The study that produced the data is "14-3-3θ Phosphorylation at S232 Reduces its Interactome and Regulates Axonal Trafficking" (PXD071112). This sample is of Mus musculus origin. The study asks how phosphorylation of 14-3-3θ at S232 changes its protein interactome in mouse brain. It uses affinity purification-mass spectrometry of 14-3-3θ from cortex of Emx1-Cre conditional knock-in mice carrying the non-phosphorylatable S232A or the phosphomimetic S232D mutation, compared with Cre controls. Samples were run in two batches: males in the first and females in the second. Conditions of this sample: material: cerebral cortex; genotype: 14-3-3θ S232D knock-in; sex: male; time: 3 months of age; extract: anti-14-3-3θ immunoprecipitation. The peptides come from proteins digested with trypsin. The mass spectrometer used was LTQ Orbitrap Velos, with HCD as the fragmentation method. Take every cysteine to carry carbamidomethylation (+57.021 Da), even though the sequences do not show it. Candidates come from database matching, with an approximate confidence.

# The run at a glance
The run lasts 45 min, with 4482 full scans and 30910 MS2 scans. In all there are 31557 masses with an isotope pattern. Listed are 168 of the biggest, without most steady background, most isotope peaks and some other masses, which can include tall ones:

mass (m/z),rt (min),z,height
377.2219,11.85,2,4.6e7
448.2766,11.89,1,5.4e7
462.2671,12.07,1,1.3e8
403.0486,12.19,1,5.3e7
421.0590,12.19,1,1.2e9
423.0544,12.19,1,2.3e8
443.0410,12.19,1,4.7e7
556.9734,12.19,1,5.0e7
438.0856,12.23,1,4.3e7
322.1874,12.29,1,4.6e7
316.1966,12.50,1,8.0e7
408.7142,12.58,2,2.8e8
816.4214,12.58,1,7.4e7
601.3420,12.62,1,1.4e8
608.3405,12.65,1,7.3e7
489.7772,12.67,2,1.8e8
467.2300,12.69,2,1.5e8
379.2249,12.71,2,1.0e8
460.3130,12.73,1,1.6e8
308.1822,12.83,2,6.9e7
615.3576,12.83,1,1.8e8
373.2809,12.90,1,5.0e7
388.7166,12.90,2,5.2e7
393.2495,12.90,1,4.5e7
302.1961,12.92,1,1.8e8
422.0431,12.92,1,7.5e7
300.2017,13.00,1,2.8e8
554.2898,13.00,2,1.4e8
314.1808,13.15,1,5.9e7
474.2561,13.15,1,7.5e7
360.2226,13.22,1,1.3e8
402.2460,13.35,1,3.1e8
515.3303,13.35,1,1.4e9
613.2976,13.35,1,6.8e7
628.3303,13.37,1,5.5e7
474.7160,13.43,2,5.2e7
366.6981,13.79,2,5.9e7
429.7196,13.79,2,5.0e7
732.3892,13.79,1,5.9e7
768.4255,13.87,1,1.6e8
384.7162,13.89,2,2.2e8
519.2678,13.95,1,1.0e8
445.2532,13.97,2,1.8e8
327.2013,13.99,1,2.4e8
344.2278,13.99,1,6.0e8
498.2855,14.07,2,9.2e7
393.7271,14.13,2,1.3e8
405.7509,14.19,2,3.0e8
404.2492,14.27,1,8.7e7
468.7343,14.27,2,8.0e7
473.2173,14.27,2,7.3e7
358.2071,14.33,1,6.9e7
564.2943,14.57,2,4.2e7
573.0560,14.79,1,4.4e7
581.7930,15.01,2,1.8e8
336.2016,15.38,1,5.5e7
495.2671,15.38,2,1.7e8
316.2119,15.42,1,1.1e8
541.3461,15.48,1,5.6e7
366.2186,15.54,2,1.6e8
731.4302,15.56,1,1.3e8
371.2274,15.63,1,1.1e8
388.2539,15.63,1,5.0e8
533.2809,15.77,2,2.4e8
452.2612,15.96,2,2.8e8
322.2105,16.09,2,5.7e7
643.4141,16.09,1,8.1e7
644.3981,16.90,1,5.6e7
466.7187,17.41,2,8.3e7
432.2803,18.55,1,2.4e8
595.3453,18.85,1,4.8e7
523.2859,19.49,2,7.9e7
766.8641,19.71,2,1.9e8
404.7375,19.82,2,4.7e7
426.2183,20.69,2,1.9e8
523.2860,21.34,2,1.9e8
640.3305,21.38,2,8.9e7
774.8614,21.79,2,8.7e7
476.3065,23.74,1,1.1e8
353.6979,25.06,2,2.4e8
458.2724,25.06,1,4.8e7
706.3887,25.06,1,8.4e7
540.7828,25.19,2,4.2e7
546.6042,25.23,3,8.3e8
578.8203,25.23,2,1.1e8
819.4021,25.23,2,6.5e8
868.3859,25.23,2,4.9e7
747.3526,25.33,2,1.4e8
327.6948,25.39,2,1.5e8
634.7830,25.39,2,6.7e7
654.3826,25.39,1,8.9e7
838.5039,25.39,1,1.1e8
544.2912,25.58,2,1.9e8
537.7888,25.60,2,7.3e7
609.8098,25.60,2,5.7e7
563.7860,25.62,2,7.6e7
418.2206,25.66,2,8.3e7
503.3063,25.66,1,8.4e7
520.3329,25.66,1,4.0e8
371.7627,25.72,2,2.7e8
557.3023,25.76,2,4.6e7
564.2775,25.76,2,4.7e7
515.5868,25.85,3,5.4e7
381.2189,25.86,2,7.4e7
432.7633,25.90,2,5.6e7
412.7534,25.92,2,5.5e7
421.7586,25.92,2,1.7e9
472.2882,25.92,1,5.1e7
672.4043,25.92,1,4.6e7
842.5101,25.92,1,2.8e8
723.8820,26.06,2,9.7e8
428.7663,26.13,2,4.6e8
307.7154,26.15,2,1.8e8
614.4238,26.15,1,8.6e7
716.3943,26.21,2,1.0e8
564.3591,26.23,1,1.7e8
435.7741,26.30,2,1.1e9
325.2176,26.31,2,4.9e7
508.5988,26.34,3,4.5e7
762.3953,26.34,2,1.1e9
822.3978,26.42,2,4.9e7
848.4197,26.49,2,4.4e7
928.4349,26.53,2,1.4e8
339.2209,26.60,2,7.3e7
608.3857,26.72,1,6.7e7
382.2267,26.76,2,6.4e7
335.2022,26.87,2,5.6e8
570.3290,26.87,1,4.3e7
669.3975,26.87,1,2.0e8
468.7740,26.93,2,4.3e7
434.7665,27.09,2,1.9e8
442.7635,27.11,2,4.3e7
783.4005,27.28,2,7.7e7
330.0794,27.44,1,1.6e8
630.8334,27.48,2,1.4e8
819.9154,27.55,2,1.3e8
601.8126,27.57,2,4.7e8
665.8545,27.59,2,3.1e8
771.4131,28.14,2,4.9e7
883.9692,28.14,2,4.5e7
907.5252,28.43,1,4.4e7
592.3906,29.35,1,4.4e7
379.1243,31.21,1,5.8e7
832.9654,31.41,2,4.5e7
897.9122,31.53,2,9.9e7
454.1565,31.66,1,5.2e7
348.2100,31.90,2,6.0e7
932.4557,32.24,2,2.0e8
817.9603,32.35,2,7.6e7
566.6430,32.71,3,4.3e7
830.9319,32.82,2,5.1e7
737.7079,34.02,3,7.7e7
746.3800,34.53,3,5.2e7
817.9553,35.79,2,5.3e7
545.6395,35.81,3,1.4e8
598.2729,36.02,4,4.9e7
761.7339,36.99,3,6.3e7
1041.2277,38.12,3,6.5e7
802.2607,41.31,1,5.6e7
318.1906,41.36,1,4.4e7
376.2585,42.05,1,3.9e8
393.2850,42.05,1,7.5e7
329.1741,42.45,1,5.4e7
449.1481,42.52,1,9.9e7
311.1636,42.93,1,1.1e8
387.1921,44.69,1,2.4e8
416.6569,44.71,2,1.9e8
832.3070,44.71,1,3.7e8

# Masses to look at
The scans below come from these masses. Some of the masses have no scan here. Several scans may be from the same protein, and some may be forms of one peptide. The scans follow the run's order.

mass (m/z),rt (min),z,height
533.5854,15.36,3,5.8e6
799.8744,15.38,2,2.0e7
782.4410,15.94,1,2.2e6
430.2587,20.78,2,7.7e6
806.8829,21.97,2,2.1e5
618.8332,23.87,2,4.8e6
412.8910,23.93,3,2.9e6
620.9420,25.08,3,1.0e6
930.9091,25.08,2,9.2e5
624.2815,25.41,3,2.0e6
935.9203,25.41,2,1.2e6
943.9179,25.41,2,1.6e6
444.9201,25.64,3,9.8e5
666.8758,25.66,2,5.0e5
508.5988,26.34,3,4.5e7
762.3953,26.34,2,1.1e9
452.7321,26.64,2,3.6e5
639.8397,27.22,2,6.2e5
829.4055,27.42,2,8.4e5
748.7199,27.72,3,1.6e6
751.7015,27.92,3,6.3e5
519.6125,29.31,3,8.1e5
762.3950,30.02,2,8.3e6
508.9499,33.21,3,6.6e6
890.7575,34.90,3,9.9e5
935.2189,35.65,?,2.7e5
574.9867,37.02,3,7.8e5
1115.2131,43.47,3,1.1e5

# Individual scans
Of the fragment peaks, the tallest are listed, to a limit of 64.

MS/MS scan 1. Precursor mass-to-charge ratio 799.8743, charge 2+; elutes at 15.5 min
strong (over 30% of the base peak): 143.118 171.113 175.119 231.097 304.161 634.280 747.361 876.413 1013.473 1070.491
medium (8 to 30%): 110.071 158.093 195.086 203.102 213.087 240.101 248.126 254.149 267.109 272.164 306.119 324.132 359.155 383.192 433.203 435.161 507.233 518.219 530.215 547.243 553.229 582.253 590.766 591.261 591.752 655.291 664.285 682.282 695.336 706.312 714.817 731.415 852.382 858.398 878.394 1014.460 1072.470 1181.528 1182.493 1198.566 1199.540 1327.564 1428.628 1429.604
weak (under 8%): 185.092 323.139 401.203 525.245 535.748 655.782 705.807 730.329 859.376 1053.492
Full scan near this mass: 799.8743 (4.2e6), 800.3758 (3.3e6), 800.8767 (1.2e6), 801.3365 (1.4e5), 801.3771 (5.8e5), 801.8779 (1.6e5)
Sequence: AVTEQGHELSNEER (0.99)
Annotated peaks:
110.071 imm. H
143.118 a_2+
158.093 y_1-NH3+
171.113 b_2+
175.119 y_1+
195.086 internal GH
203.102 internal TE-CO
213.087 internal TE-H2O
231.097 internal TE
254.149 b_3-H2O+
267.109 internal HE
272.164 b_3+
304.161 y_2+
306.119 internal GHE-H2O
324.132 internal GHE
359.155 internal TEQ
383.192 b_4-H2O+
401.203 b_4+
433.203 y_3+
507.233 y_8++
530.215 y_4-NH3+
535.748 y_9++
547.243 y_4+
590.766 y_10-H2O++
591.261 y_10-NH3++
634.280 y_5+
655.291 y_11-H2O++
655.782 y_11-NH3++
664.285 y_11++
705.807 y_12-H2O++
706.312 b_7-NH3+
714.817 y_12++
730.329 y_6-NH3+
747.361 y_6+
852.382 b_8+
858.398 y_7-H2O+
859.376 y_7-NH3+
876.413 y_7+
1013.473 y_8+
1070.491 y_9+
1181.528 y_10-NH3+
1198.566 y_10+
1327.564 y_11+
1428.628 y_12+

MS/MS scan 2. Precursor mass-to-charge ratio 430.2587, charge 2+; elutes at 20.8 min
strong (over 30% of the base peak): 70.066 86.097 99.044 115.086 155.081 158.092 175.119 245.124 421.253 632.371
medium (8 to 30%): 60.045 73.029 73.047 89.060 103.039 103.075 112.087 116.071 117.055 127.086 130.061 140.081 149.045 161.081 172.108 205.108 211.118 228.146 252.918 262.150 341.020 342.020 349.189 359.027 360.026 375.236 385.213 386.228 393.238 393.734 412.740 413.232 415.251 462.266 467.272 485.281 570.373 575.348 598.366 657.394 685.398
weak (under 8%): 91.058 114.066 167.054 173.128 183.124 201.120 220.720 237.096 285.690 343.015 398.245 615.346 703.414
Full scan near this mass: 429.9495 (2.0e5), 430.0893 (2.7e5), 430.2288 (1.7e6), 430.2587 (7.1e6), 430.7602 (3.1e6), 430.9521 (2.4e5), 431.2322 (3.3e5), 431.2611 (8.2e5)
Sequence: GR[Methyl]GLSLSR (0.90)
Annotated peaks:
60.045 imm. S
86.097 imm. L/I
112.087 imm. R-NH3
158.092 y_1-NH3+
175.119 y_1+
211.118 b_2-NH3+
228.146 b_2+
245.124 y_2-NH3+
262.150 y_2+
375.236 y_3+
393.238 y_7-NH3++
398.245 b_4+
421.253 parent-H2O++
462.266 y_4+
467.272 b_5-H2O+
485.281 b_5+
570.373 a_6+
575.348 y_5+
598.366 b_6+
615.346 y_6-NH3+
632.371 y_6+
685.398 b_7+

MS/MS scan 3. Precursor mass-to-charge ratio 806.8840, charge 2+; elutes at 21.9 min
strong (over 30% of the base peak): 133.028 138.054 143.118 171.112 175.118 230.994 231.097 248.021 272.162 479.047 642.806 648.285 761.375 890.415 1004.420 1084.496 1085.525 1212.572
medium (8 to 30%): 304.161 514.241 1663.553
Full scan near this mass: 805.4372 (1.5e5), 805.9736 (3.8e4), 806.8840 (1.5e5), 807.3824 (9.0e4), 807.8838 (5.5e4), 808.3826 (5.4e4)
Relative to scan 1, this peptide measures about 14.02 Da heavier. Shared peaks include that scan's b_2+, b_3+, y_1+ and y_2+. Moved by the same mass, divided by the ion's charge: scan 1's y_5+ to 648.285, y_6+ to 761.375, y_7+ to 890.415, y_8++ to 514.241, y_9+ to 1084.496.
Sequence: AVTEQGHELSNE[Methyl]ER (0.80) or AVTEQGHELSNEE[Methyl]R (0.05)
These differ only in where the modification sits.
Annotated peaks (top candidate):
143.118 a_2+
171.112 b_2+
175.118 y_1+
231.097 internal TE
272.162 b_3+
304.161 y_2+
514.241 y_8++
648.285 y_5+
761.375 y_6+
890.415 y_7+
1084.496 y_9+

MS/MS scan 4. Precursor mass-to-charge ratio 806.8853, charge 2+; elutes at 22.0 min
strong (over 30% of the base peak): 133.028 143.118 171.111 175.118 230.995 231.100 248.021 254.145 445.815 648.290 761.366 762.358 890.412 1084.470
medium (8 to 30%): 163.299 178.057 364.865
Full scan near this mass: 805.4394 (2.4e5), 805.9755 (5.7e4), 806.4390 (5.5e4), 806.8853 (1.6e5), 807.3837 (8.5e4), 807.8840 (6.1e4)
Sequence: AVTEQGHELSNE[Methyl]ER (0.20) or AVTEQGHELSNEE[Methyl]R (0.20)
These differ only in where the modification sits.
Annotated peaks (top candidate):
143.118 a_2+
171.111 b_2+
175.118 y_1+
254.145 b_3-H2O+
648.290 y_5+
761.366 y_6+
762.358 y_13-H2O++
890.412 y_7+
1084.470 y_9+

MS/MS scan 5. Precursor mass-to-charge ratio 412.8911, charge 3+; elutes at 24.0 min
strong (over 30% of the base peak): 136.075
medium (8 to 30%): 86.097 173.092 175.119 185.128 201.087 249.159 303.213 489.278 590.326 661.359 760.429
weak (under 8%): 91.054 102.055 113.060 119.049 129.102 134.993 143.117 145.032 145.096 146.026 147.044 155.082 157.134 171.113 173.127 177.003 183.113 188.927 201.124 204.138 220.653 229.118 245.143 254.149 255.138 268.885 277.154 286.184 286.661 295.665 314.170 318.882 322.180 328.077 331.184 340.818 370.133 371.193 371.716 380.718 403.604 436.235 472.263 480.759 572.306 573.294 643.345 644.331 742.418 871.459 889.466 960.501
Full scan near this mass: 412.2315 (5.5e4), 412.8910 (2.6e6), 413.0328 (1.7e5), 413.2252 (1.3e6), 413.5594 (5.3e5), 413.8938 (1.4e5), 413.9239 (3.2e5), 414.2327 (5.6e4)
Sequence: YLAEVATGEKR (0.99)
Annotated peaks:
86.097 imm. L/I
102.055 imm. E
136.075 imm. Y
143.117 internal VA-CO
145.096 internal AT-CO
155.082 internal AT-H2O
157.134 internal LA-CO
171.113 internal VA
173.092 internal AT
175.119 y_1+
185.128 internal LA
201.087 internal AE
201.124 internal EV-CO
229.118 internal EV
245.143 y_4++
249.159 a_2+
277.154 b_2+
286.184 y_2-NH3+
286.661 y_5-H2O++
295.665 y_5++
303.213 y_2+
314.170 internal LAE
322.180 y_6-H2O++
331.184 y_6++
371.193 internal AEVA
371.716 y_7-H2O++
380.718 y_7++
436.235 y_8-H2O++
480.759 y_9++
489.278 y_4+
572.306 y_5-H2O+
573.294 y_5-NH3+
590.326 y_5+
643.345 y_6-H2O+
644.331 y_6-NH3+
661.359 y_6+
742.418 y_7-H2O+
760.429 y_7+
871.459 y_8-H2O+
889.466 y_8+
960.501 y_9+

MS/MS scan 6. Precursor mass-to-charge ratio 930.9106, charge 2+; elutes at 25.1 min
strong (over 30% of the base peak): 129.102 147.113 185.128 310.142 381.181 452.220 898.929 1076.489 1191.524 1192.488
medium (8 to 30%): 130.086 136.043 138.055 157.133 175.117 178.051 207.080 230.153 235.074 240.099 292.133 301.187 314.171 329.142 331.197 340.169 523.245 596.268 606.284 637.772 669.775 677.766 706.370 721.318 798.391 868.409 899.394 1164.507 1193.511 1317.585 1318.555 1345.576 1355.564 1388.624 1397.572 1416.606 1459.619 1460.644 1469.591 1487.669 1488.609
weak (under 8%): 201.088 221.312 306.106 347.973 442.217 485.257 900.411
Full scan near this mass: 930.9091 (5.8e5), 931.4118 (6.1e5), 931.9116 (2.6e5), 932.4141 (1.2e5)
Sequence: LAEQAERYDDM[Oxidation]AAAM[Dioxidation]K (0.90)
Annotated peaks:
129.102 y_1-H2O+
130.086 y_1-NH3+
147.113 y_1+
157.133 a_2+
185.128 b_2+
201.088 internal AE
207.080 internal AM[Dioxidation]-CO
235.074 internal AM[Dioxidation]
292.133 y_2-H2O+
310.142 y_2+
314.171 b_3+
381.181 y_3+
452.220 y_4+
523.245 y_5+
596.268 b_10++
669.775 b_11++
721.318 y_7-CH4SO+
1076.489 b_9+
1191.524 b_10+
1487.669 b_14-CH4SO+

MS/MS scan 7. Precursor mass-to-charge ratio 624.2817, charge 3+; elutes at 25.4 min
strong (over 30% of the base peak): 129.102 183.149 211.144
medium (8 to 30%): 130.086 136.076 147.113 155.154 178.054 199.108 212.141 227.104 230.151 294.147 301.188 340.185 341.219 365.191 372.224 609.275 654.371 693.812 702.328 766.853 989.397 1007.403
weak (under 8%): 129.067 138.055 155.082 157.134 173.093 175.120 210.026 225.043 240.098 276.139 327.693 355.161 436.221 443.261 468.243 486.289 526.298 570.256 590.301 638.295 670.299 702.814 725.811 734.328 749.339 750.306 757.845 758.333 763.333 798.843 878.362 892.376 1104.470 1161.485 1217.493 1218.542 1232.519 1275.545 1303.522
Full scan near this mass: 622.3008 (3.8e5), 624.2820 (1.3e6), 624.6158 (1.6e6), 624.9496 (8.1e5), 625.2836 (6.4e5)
Sequence: [Delta:H(2)C(2)]-LAEQAERYDDMASAM[Oxidation]K (0.35)
Annotated peaks:
129.102 y_1-H2O+
130.086 y_1-NH3+
136.076 imm. Y
147.113 y_1+
183.149 a_2+
211.144 b_2+
230.151 y_2-CH4SO+
276.139 y_2-H2O+
294.147 y_2+
301.188 y_3-CH4SO+
340.185 b_3+
365.191 y_3+
468.243 b_4+
590.301 y_6-CH4SO+
609.275 b_10++

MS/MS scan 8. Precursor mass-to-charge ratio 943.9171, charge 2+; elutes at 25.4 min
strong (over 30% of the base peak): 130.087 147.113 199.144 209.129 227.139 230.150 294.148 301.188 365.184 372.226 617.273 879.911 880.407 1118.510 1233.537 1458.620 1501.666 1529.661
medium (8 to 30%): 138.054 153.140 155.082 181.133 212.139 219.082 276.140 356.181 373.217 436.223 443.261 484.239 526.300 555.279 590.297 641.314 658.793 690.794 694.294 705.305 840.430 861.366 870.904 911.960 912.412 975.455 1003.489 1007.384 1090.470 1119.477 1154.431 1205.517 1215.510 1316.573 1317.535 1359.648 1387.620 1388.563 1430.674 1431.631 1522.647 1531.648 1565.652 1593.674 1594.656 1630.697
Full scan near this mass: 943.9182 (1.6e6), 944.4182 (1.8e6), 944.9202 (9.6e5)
Sequence: [Acetyl]-LAEQAERYDDMASAM[Oxidation]K (0.75)
Annotated peaks:
130.087 y_1-NH3+
147.113 y_1+
199.144 a_2+
209.129 b_2-H2O+
227.139 b_2+
230.150 y_2-CH4SO+
294.148 y_2+
301.188 y_3-CH4SO+
356.181 b_3+
365.184 y_3+
484.239 b_4+
555.279 b_5+
590.297 y_6-CH4SO+
617.273 b_10++
1003.489 b_8+
1118.510 b_9+
1233.537 b_10+
1522.647 b_13+
1531.648 y_13+
1593.674 b_14+

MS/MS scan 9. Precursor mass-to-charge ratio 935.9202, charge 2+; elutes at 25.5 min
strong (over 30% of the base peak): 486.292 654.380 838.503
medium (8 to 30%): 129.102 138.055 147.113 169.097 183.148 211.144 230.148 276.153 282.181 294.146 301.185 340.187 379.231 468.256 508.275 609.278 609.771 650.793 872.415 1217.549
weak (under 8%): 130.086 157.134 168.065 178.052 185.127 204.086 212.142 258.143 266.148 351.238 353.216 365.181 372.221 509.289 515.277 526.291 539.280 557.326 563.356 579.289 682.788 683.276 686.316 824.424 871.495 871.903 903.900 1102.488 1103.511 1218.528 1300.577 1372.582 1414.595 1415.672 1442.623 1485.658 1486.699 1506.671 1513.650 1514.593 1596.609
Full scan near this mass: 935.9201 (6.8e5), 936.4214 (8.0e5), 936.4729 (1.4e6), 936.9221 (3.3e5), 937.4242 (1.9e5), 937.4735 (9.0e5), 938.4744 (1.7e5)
Sequence: [Delta:H(2)C(2)]-LAEQAERYDDMASAM[Oxidation]K (0.85)
Annotated peaks:
129.102 y_1-H2O+
130.086 y_1-NH3+
147.113 y_1+
183.148 a_2+
211.144 b_2+
230.148 y_2-CH4SO+
294.146 y_2+
301.185 y_3-CH4SO+
340.187 b_3+
365.181 y_3+
539.280 b_5+
609.278 b_10++
824.424 b_7+
1217.549 b_10+
1506.671 b_13+
1513.650 y_13-H2O+

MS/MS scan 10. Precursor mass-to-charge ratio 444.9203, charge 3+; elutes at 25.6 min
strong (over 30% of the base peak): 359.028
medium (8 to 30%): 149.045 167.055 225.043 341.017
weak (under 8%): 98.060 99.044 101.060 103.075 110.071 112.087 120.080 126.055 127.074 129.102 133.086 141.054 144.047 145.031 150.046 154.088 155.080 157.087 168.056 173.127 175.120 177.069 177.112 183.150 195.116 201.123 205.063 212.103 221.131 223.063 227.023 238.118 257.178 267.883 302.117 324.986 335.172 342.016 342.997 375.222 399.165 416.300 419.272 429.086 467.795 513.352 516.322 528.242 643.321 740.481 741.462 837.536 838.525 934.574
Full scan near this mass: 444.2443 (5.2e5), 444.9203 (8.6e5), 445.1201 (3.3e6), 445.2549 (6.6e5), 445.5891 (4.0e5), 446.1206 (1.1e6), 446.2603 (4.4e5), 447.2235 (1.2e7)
Sequence: M[Oxidation]GPPPPGGLPIKR (0.90)
Annotated peaks:
112.087 imm. R-NH3
175.120 y_1+
177.069 a_2+
205.063 b_2+
238.118 b_3-CH4SO+
257.178 y_4++
302.117 b_3+
335.172 b_4-CH4SO+
399.165 b_4+
416.300 y_3+
419.272 y_8++
467.795 y_9++
513.352 y_4+
516.322 y_10++
643.321 b_8-CH4SO+
740.481 y_7+
837.536 y_8+
934.574 y_9+

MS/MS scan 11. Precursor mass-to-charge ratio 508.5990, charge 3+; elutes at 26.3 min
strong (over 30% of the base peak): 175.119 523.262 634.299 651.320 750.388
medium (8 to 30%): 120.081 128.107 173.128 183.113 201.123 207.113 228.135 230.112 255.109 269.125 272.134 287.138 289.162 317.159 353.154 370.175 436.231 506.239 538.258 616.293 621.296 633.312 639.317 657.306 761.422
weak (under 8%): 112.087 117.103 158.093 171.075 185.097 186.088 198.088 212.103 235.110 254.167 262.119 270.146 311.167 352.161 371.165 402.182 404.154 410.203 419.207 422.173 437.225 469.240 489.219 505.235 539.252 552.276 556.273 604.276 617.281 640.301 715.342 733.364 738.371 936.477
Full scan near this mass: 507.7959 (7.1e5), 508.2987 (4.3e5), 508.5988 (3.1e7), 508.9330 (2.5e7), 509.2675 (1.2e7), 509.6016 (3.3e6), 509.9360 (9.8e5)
Sequence: VTQGTTSVVQSFNR (0.99)
Annotated peaks:
112.087 imm. R-NH3
120.081 imm. F
158.093 y_1-NH3+
173.128 a_2+
175.119 y_1+
183.113 b_2-H2O+
186.088 internal QG
201.123 b_2+
207.113 internal SF-CO
212.103 internal TQ-H2O
228.135 internal VQ
230.112 internal TQ
235.110 internal SF
262.119 internal FN
272.134 y_2-NH3+
289.162 y_2+
317.159 y_5-H2O++
419.207 y_3-NH3+
436.231 y_3+
469.240 b_5-H2O+
506.239 y_4-NH3+
523.262 y_4+
633.312 y_5-H2O+
634.299 y_5-NH3+
651.320 y_5+
733.364 y_6-NH3+
750.388 y_6+

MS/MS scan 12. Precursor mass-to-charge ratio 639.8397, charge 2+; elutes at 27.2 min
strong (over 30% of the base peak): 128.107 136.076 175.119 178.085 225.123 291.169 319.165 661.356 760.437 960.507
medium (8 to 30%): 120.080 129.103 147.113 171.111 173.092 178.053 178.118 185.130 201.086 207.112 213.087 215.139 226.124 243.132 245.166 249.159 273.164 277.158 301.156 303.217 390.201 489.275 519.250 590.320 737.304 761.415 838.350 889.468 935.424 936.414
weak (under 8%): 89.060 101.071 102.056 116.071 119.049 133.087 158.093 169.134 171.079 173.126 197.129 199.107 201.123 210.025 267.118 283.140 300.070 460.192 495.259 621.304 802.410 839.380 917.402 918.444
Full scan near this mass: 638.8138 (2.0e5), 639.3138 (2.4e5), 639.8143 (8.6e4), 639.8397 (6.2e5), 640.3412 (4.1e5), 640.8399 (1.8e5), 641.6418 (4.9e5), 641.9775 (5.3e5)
Relative to scan 5, this peptide measures about 42.01 Da heavier. Recurring here: that scan's y_1+, y_2+, y_4+, y_5+, y_6+, y_7+, y_8+ and y_9+. Moved by the same mass: that scan's b_2+ to 319.165.
Sequence: [Acetyl]-YLAEVATGEKR (0.80)
Annotated peaks:
102.056 imm. E
136.076 imm. Y
158.093 y_1-NH3+
171.111 internal VA
173.092 internal AT
175.119 y_1+
178.085 a_1+
185.130 internal LA
201.086 internal AE
291.169 a_2+
301.156 b_2-H2O+
303.217 y_2+
319.165 b_2+
390.201 b_3+
489.275 y_4+
519.250 b_4+
590.320 y_5+
661.356 y_6+
760.437 y_7+
889.468 y_8+
960.507 y_9+

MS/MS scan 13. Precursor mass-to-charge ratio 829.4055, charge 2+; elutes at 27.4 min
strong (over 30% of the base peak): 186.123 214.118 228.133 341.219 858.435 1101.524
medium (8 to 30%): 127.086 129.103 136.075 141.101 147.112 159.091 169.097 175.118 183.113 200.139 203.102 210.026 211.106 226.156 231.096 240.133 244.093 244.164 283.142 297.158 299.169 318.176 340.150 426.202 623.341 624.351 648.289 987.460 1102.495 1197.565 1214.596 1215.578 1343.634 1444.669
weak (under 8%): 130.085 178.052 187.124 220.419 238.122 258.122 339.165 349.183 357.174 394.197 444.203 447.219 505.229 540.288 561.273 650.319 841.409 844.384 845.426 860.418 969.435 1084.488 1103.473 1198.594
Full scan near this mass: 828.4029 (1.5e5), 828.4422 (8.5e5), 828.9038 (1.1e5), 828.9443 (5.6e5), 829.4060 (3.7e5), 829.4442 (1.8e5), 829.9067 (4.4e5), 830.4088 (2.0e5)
Sequence: NVTELNEPLSNEE[Methyl]R (0.85)
Annotated peaks:
175.118 y_1+
186.123 a_2+
187.124 a_2+ M+1
200.139 internal LN-CO
203.102 internal TE-CO
214.118 b_2+
228.133 internal LN
231.096 internal TE
244.093 internal NE
297.158 b_3-H2O+
318.176 y_2+
339.165 internal ELN-H2O
357.174 internal ELN
426.202 b_4-H2O+
444.203 b_4+
447.219 y_3+
561.273 y_4+
648.289 y_5+
841.409 y_7-NH3+
858.435 y_7+
987.460 y_8+
1084.488 y_9-NH3+
1101.524 y_9+
1197.565 y_10-NH3+
1214.596 y_10+
1343.634 y_11+
1444.669 y_12+

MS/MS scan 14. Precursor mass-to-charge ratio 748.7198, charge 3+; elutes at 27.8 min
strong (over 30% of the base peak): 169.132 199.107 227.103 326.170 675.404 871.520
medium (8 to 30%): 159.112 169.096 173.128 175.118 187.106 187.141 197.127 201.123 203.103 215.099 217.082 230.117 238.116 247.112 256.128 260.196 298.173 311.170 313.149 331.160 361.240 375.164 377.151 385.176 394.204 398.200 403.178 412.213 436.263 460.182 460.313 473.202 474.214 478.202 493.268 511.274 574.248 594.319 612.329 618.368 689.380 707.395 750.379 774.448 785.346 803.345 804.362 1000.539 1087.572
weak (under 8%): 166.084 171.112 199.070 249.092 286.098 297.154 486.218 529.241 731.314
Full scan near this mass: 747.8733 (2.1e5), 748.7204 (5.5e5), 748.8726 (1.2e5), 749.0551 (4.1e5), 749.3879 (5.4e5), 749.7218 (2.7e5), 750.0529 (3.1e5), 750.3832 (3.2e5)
Sequence: [Formyl]-DVVMTQTPASVSEPVGGTVTIK (0.25)
Annotated peaks:
215.099 a_2+
238.116 internal PAS-H2O
256.128 internal PAS
260.196 y_2+
311.170 internal PVGG
313.149 internal TQT-H2O
326.170 internal EPV
331.160 internal TQT
361.240 y_3+
398.200 internal QTPA
403.178 internal SVSE
412.213 internal PVGGT
436.263 y_9++
460.313 y_4+
473.202 b_4+
574.248 b_5+
618.368 y_6+
675.404 y_7+
785.346 b_7-H2O+
803.345 b_7+
871.520 y_9+
1087.572 y_11+

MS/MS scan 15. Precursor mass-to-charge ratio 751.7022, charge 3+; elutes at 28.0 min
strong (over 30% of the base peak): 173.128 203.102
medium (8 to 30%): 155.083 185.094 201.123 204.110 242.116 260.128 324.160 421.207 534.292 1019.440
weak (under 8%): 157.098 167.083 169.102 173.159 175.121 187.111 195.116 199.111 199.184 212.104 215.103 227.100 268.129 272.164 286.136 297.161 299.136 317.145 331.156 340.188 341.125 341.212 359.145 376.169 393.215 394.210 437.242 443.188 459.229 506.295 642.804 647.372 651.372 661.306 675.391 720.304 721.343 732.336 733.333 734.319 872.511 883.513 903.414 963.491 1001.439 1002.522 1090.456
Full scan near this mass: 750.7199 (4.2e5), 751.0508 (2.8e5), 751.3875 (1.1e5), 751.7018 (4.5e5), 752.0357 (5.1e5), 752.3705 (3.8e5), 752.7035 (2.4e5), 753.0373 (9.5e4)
Sequence: TVAPSTCSKPTCPPPELLGGPS (0.60)
Annotated peaks:
155.083 internal GP
173.128 a_2+
185.094 y_2-H2O+
201.123 b_2+
203.102 y_2+
212.104 internal GGP
242.116 y_3-H2O+
260.128 y_3+
272.164 b_3+
299.136 y_4-H2O+
317.145 y_4+
340.188 internal PEL
421.207 internal PPPE
437.242 internal PPEL
534.292 internal PPPEL
647.372 internal PPPELL

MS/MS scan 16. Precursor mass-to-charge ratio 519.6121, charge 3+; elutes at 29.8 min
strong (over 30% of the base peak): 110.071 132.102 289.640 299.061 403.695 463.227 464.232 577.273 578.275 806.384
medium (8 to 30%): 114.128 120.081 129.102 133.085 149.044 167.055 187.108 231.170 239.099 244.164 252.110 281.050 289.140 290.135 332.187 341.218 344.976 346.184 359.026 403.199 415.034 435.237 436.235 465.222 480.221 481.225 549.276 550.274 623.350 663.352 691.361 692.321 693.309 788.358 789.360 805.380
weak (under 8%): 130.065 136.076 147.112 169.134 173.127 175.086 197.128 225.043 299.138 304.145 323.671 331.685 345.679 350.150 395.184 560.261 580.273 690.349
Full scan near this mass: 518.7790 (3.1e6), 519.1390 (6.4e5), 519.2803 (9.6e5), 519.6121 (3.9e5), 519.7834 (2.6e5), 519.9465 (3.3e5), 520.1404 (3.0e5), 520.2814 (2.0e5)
Sequence: LAW[Dioxidation]FQQKPGQPPK (0.85)
Annotated peaks:
120.081 imm. F
129.102 y_1-H2O+
147.112 y_1+
244.164 y_2+
341.218 y_3+
403.199 b_3+
550.274 b_4+
623.350 y_6+
789.360 b_6-NH3+
806.384 b_6+

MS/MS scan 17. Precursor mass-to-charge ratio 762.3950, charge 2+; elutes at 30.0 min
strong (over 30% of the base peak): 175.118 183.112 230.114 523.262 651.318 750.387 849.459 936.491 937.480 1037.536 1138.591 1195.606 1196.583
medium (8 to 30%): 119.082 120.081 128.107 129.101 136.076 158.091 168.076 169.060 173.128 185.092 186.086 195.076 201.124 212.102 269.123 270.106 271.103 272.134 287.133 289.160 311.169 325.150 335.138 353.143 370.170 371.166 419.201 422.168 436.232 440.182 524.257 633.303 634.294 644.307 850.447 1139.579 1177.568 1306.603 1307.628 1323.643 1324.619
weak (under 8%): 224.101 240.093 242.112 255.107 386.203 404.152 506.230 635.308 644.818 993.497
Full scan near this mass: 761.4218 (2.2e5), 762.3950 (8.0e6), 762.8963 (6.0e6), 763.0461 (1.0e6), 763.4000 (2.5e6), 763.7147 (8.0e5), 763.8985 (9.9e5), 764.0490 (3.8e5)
The same neutral mass as scan 11, at another charge, but 4 min later. The peaks in common include that scan's b_2+, y_1+, y_2+, y_3+, y_4+, y_5+ and y_6+.
Sequence: VTQGTTSVVQSFNR (0.99)
Annotated peaks:
120.081 imm. F
158.091 y_1-NH3+
173.128 a_2+
175.118 y_1+
183.112 b_2-H2O+
186.086 internal QG
201.124 b_2+
212.102 internal TQ-H2O
230.114 internal TQ
269.123 internal TQG-H2O
272.134 y_2-NH3+
287.133 internal TQG
289.160 y_2+
311.169 b_3-H2O+
386.203 b_4+
419.201 y_3-NH3+
436.232 y_3+
506.230 y_4-NH3+
523.262 y_4+
633.303 y_5-H2O+
634.294 y_5-NH3+
651.318 y_5+
750.387 y_6+
849.459 y_7+
936.491 y_8+
1037.536 y_9+
1138.591 y_10+
1195.606 y_11+

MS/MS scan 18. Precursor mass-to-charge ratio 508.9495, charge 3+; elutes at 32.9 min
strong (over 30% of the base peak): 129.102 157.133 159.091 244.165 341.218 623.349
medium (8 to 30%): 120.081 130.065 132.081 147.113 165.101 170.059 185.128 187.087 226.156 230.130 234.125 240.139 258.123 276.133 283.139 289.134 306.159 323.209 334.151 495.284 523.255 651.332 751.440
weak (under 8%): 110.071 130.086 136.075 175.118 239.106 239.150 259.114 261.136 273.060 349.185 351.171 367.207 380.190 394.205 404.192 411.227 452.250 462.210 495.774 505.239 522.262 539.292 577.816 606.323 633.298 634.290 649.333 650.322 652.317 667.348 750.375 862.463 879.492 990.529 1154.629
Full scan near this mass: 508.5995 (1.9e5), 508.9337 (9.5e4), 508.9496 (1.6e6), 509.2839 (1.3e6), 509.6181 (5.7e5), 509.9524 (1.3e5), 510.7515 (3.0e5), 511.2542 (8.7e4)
Against scan 16, the neutral mass is about 31.99 Da lighter. Recurring here: that scan's y_1+, y_2+, y_3+ and y_6+.
Sequence: LAWFQQKPGQPPK (0.99)
Annotated peaks:
120.081 imm. F
129.102 y_1-H2O+
130.086 y_1-NH3+
147.113 y_1+
157.133 a_2+
159.091 imm. W
185.128 b_2+
226.156 y_2-H2O+
230.130 internal AW-CO
244.165 y_2+
258.123 internal AW
276.133 internal FQ
283.139 internal PGQ
323.209 y_3-H2O+
341.218 y_3+
380.190 internal PGQP
404.192 internal FQQ
452.250 y_4-NH3+
462.210 internal WFQ
495.774 y_9-NH3++
577.816 y_10++
606.323 y_6-NH3+
623.349 y_6+
751.440 y_7+
862.463 y_8-NH3+
879.492 y_8+
990.529 y_9-NH3+
1154.629 y_10+

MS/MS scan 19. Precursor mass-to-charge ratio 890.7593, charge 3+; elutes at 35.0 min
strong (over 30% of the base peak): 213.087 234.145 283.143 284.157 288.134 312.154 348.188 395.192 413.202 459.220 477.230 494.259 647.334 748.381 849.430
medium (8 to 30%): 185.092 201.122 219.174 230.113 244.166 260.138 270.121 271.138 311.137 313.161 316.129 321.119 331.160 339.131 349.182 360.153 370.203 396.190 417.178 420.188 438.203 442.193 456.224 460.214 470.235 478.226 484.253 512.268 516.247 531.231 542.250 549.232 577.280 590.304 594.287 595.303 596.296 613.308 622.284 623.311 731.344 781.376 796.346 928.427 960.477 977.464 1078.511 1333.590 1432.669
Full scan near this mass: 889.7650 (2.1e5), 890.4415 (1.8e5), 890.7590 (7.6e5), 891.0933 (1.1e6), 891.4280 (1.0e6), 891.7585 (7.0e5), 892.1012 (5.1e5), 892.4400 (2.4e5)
Sequence: YFPDVTVTWEVD[Dehydrated]GTTQTTGIENSK (0.20) or YFPDVTVTWEVDGT[Dehydrated]TQTTGIENSK (0.05) or YFPDVTVTWEVDGTT[Dehydrated]QTTGIENSK (0.05)
These differ only in where the modification sits.
Annotated peaks (top candidate):
230.113 y_4-H2O++
234.145 y_2+
283.143 a_2+
311.137 b_2+
312.154 internal PDV
331.160 y_3-NH3+
348.188 y_3+
360.153 internal FPD
413.202 internal PDVT
417.178 internal TWE
459.220 y_4-H2O+
477.230 y_4+
512.268 internal PDVTV
516.247 internal VTWE
590.304 y_5+
594.287 a_5+
622.284 b_5+
647.334 y_6+
731.344 y_7-NH3+
748.381 y_7+
781.376 y_15++
849.430 y_8+
960.477 y_9-NH3+
1432.669 y_14+

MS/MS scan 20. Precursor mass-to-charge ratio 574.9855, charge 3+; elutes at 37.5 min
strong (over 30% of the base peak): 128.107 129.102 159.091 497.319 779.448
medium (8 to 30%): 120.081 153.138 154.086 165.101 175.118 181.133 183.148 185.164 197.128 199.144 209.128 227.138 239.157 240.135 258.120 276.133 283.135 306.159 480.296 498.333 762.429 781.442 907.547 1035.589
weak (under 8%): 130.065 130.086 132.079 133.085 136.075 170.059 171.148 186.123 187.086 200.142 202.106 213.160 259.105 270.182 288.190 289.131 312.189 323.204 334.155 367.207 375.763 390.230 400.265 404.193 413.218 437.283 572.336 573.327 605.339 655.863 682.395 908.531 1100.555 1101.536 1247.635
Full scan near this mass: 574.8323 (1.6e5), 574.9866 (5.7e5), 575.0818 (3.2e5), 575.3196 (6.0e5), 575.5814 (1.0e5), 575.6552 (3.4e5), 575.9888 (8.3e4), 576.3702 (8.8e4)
Sequence: [Delta:H(2)C(2)]-LSWFQQKPGQPPKR (0.85)
Annotated peaks:
120.081 imm. F
159.091 imm. W
175.118 y_1+
199.144 a_2+
209.128 b_2-H2O+
227.138 b_2+
276.133 internal FQ
306.159 internal WF-CO
323.204 internal PPK
334.155 internal WF
390.230 y_7++
400.265 y_3+
404.193 internal FQQ
413.218 b_3+
480.296 y_4-NH3+
497.319 y_4+
605.339 internal PGQPPK
655.863 y_11++
682.395 y_6+
762.429 y_7-NH3+
779.448 y_7+
907.547 y_8+
1035.589 y_9+

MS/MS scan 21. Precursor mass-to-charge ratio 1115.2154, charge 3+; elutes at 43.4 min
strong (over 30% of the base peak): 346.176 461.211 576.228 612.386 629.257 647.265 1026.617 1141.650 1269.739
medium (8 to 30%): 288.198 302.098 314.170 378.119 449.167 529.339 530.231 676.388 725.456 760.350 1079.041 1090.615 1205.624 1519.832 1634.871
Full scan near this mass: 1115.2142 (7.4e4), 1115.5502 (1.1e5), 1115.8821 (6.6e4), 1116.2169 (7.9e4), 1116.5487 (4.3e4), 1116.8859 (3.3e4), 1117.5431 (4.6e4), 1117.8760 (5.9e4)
Sequence: [Delta:H(2)C(2)]-TAFDDAIAELDTLNEDSYKDSTLIM[Oxidation]QLLR (0.40)
Annotated peaks:
288.198 y_2+
302.098 internal DDA
314.170 internal IAE
346.176 b_3+
449.167 internal AFDD
461.211 b_4+
529.339 y_4+
576.228 b_5+
629.257 b_6-H2O+
647.265 b_6+
676.388 y_5+
760.350 b_7+
1090.615 y_9+
1141.650 y_10-CH4SO+
1634.871 y_14-CH4SO+

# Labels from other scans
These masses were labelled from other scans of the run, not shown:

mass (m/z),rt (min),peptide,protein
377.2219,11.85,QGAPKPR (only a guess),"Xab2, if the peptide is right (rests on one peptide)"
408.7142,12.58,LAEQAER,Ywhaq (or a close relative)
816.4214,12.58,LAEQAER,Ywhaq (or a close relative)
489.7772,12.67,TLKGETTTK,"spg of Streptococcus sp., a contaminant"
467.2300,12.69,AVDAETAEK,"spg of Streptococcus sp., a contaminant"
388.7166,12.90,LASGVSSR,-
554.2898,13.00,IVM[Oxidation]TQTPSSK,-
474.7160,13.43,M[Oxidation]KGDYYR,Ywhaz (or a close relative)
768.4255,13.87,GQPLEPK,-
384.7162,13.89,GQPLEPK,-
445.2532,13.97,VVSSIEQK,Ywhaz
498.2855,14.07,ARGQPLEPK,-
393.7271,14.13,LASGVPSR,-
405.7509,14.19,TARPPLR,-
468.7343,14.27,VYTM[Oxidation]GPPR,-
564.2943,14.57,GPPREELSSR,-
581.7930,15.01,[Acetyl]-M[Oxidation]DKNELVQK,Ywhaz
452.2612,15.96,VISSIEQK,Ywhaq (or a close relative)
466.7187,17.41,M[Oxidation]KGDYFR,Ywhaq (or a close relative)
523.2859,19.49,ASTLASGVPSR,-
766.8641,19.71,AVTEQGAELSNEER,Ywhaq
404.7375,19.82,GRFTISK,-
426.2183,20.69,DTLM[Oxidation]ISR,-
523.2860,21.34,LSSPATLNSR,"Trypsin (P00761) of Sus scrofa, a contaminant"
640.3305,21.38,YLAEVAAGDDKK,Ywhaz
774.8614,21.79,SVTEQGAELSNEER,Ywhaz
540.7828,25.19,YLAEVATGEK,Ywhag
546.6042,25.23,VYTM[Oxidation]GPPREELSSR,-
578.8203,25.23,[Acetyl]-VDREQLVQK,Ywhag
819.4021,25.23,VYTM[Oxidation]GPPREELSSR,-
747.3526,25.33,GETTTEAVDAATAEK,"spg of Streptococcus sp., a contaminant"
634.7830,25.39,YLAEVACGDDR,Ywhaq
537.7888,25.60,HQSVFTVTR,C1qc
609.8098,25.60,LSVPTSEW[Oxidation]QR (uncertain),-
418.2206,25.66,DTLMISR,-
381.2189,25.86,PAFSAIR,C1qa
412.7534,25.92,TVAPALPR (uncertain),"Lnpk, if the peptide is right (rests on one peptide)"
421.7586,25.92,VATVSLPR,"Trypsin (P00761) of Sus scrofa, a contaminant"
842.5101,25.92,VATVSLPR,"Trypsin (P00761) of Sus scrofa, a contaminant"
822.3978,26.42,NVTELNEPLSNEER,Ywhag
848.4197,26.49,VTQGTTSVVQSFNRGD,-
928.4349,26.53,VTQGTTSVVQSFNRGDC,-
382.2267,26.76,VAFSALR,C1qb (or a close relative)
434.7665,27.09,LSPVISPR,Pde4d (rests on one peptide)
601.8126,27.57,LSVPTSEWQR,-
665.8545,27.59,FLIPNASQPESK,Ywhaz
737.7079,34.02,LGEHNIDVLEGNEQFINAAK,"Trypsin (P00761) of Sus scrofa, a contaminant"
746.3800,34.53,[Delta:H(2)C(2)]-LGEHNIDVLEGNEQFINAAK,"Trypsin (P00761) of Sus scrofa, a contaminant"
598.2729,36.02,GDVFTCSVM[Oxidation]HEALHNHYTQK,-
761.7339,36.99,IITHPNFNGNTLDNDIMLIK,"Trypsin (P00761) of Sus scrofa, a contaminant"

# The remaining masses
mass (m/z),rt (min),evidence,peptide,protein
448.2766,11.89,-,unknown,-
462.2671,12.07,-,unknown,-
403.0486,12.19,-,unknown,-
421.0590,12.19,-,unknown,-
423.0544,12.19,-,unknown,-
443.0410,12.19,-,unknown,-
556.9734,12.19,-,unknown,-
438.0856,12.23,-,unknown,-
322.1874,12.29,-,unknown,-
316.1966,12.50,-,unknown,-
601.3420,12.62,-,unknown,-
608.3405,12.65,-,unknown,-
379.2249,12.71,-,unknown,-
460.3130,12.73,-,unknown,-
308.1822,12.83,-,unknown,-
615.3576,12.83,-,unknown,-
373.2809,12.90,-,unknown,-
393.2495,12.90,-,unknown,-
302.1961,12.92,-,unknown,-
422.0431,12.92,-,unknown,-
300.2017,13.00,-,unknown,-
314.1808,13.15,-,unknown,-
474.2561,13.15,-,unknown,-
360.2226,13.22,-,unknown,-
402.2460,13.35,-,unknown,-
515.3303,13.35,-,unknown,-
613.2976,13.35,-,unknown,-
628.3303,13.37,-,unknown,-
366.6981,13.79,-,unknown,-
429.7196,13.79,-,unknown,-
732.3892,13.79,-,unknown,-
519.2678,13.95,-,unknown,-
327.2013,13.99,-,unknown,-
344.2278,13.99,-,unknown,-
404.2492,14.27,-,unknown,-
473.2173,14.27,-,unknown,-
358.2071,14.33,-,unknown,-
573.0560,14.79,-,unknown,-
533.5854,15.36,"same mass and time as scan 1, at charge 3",AVTEQGHELSNEER,Ywhab
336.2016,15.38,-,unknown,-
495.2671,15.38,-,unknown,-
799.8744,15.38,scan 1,AVTEQGHELSNEER,Ywhab
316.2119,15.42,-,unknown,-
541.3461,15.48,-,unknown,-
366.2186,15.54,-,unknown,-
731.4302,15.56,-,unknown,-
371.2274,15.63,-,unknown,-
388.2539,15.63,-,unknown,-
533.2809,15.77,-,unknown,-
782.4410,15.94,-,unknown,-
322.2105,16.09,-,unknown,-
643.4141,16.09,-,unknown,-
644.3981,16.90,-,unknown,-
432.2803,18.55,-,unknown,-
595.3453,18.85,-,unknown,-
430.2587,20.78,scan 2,GR[Methyl]GLSLSR,Mbp (or a close relative)
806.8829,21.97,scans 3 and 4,AVTEQGHELSNE[Methyl]ER (site uncertain),Ywhab
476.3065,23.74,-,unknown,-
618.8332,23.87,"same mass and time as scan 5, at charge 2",YLAEVATGEKR,Ywhag
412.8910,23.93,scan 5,YLAEVATGEKR,Ywhag
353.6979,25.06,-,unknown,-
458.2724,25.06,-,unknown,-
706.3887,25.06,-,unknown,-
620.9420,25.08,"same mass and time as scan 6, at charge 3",LAEQAERYDDM[Oxidation]AAAM[Dioxidation]K,Ywhab (or a close relative)
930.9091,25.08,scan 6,LAEQAERYDDM[Oxidation]AAAM[Dioxidation]K,Ywhab (or a close relative)
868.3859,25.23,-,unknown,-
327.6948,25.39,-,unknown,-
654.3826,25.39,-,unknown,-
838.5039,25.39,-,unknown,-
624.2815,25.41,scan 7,[Delta:H(2)C(2)]-LAEQAERYDDMASAM[Oxidation]K (only a guess),"Ywhah, if the peptide is right"
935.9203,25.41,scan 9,[Delta:H(2)C(2)]-LAEQAERYDDMASAM[Oxidation]K,Ywhah
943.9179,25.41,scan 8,[Acetyl]-LAEQAERYDDMASAM[Oxidation]K (uncertain),"Ywhah, if the peptide is right"
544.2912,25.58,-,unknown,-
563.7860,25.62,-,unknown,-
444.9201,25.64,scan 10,M[Oxidation]GPPPPGGLPIKR,Cracdl
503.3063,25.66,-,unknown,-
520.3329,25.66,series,"probably an ethoxylated polymer, in a series 44.026 Da apart in neutral mass",-
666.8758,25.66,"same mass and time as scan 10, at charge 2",M[Oxidation]GPPPPGGLPIKR,Cracdl
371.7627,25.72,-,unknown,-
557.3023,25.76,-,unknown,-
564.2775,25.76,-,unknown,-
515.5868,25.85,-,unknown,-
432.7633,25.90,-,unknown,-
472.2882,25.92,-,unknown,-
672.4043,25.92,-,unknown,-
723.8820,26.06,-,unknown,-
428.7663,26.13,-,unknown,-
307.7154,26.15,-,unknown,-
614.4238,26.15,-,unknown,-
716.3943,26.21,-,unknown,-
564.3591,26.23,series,"probably an ethoxylated polymer, in a series 44.026 Da apart in neutral mass",-
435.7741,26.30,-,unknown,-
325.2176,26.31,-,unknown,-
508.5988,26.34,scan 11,VTQGTTSVVQSFNR,-
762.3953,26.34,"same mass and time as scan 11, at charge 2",VTQGTTSVVQSFNR,-
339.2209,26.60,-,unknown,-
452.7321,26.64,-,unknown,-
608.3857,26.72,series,"probably an ethoxylated polymer, in a series 44.026 Da apart in neutral mass",-
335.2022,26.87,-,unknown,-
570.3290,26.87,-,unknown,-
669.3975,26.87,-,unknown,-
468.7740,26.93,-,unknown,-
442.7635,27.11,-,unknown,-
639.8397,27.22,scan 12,[Acetyl]-YLAEVATGEKR (uncertain),"Ywhag, if the peptide is right"
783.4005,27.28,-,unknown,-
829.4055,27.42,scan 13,NVTELNEPLSNEE[Methyl]R,Ywhag
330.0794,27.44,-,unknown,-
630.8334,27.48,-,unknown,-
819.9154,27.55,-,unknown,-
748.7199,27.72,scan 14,[Formyl]-DVVMTQTPASVSEPVGGTVTIK (only a guess),-
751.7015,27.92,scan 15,TVAPSTCSKPTCPPPELLGGPS (uncertain),-
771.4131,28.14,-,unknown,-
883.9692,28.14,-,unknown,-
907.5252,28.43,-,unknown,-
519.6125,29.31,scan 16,LAW[Dioxidation]FQQKPGQPPK,-
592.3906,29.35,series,"probably an ethoxylated polymer, in a series 44.026 Da apart in neutral mass",-
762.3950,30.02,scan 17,VTQGTTSVVQSFNR,-
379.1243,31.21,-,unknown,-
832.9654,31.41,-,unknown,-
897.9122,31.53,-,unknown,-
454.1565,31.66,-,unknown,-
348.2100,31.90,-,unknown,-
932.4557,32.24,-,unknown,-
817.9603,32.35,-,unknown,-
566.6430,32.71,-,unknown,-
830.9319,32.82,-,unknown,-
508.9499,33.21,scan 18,LAWFQQKPGQPPK,-
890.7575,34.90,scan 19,YFPDVTVTWEVD[Dehydrated]GTTQTTGIENSK (only a guess),-
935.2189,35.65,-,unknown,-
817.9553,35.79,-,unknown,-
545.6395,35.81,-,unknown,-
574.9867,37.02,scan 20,[Delta:H(2)C(2)]-LSWFQQKPGQPPKR,-
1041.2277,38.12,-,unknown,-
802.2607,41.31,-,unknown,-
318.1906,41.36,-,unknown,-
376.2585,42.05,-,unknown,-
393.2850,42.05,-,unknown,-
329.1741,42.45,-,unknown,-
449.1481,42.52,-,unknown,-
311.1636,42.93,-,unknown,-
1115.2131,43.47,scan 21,[Delta:H(2)C(2)]-TAFDDAIAELDTLNEDSYKDSTLIM[Oxidation]QLLR (only a guess),"Ywhag, if the peptide is right"
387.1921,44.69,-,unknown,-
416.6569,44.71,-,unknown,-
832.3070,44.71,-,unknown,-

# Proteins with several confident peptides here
- Scans 1, 3 and 6: 2 peptides of 14-3-3 protein beta/alpha (Ywhab, Q9CQV8). These scans cover residues 14-43 of its 246 residues. 1 of the peptides could also come from a close relative. Scan 4 may belong here too.
- Scans 5 and 13: 2 peptides of 14-3-3 protein gamma (Ywhag, P61982). These scans cover residues 29-42 and 133-143 of its 247 residues. Scans 12 and 21 may belong here too.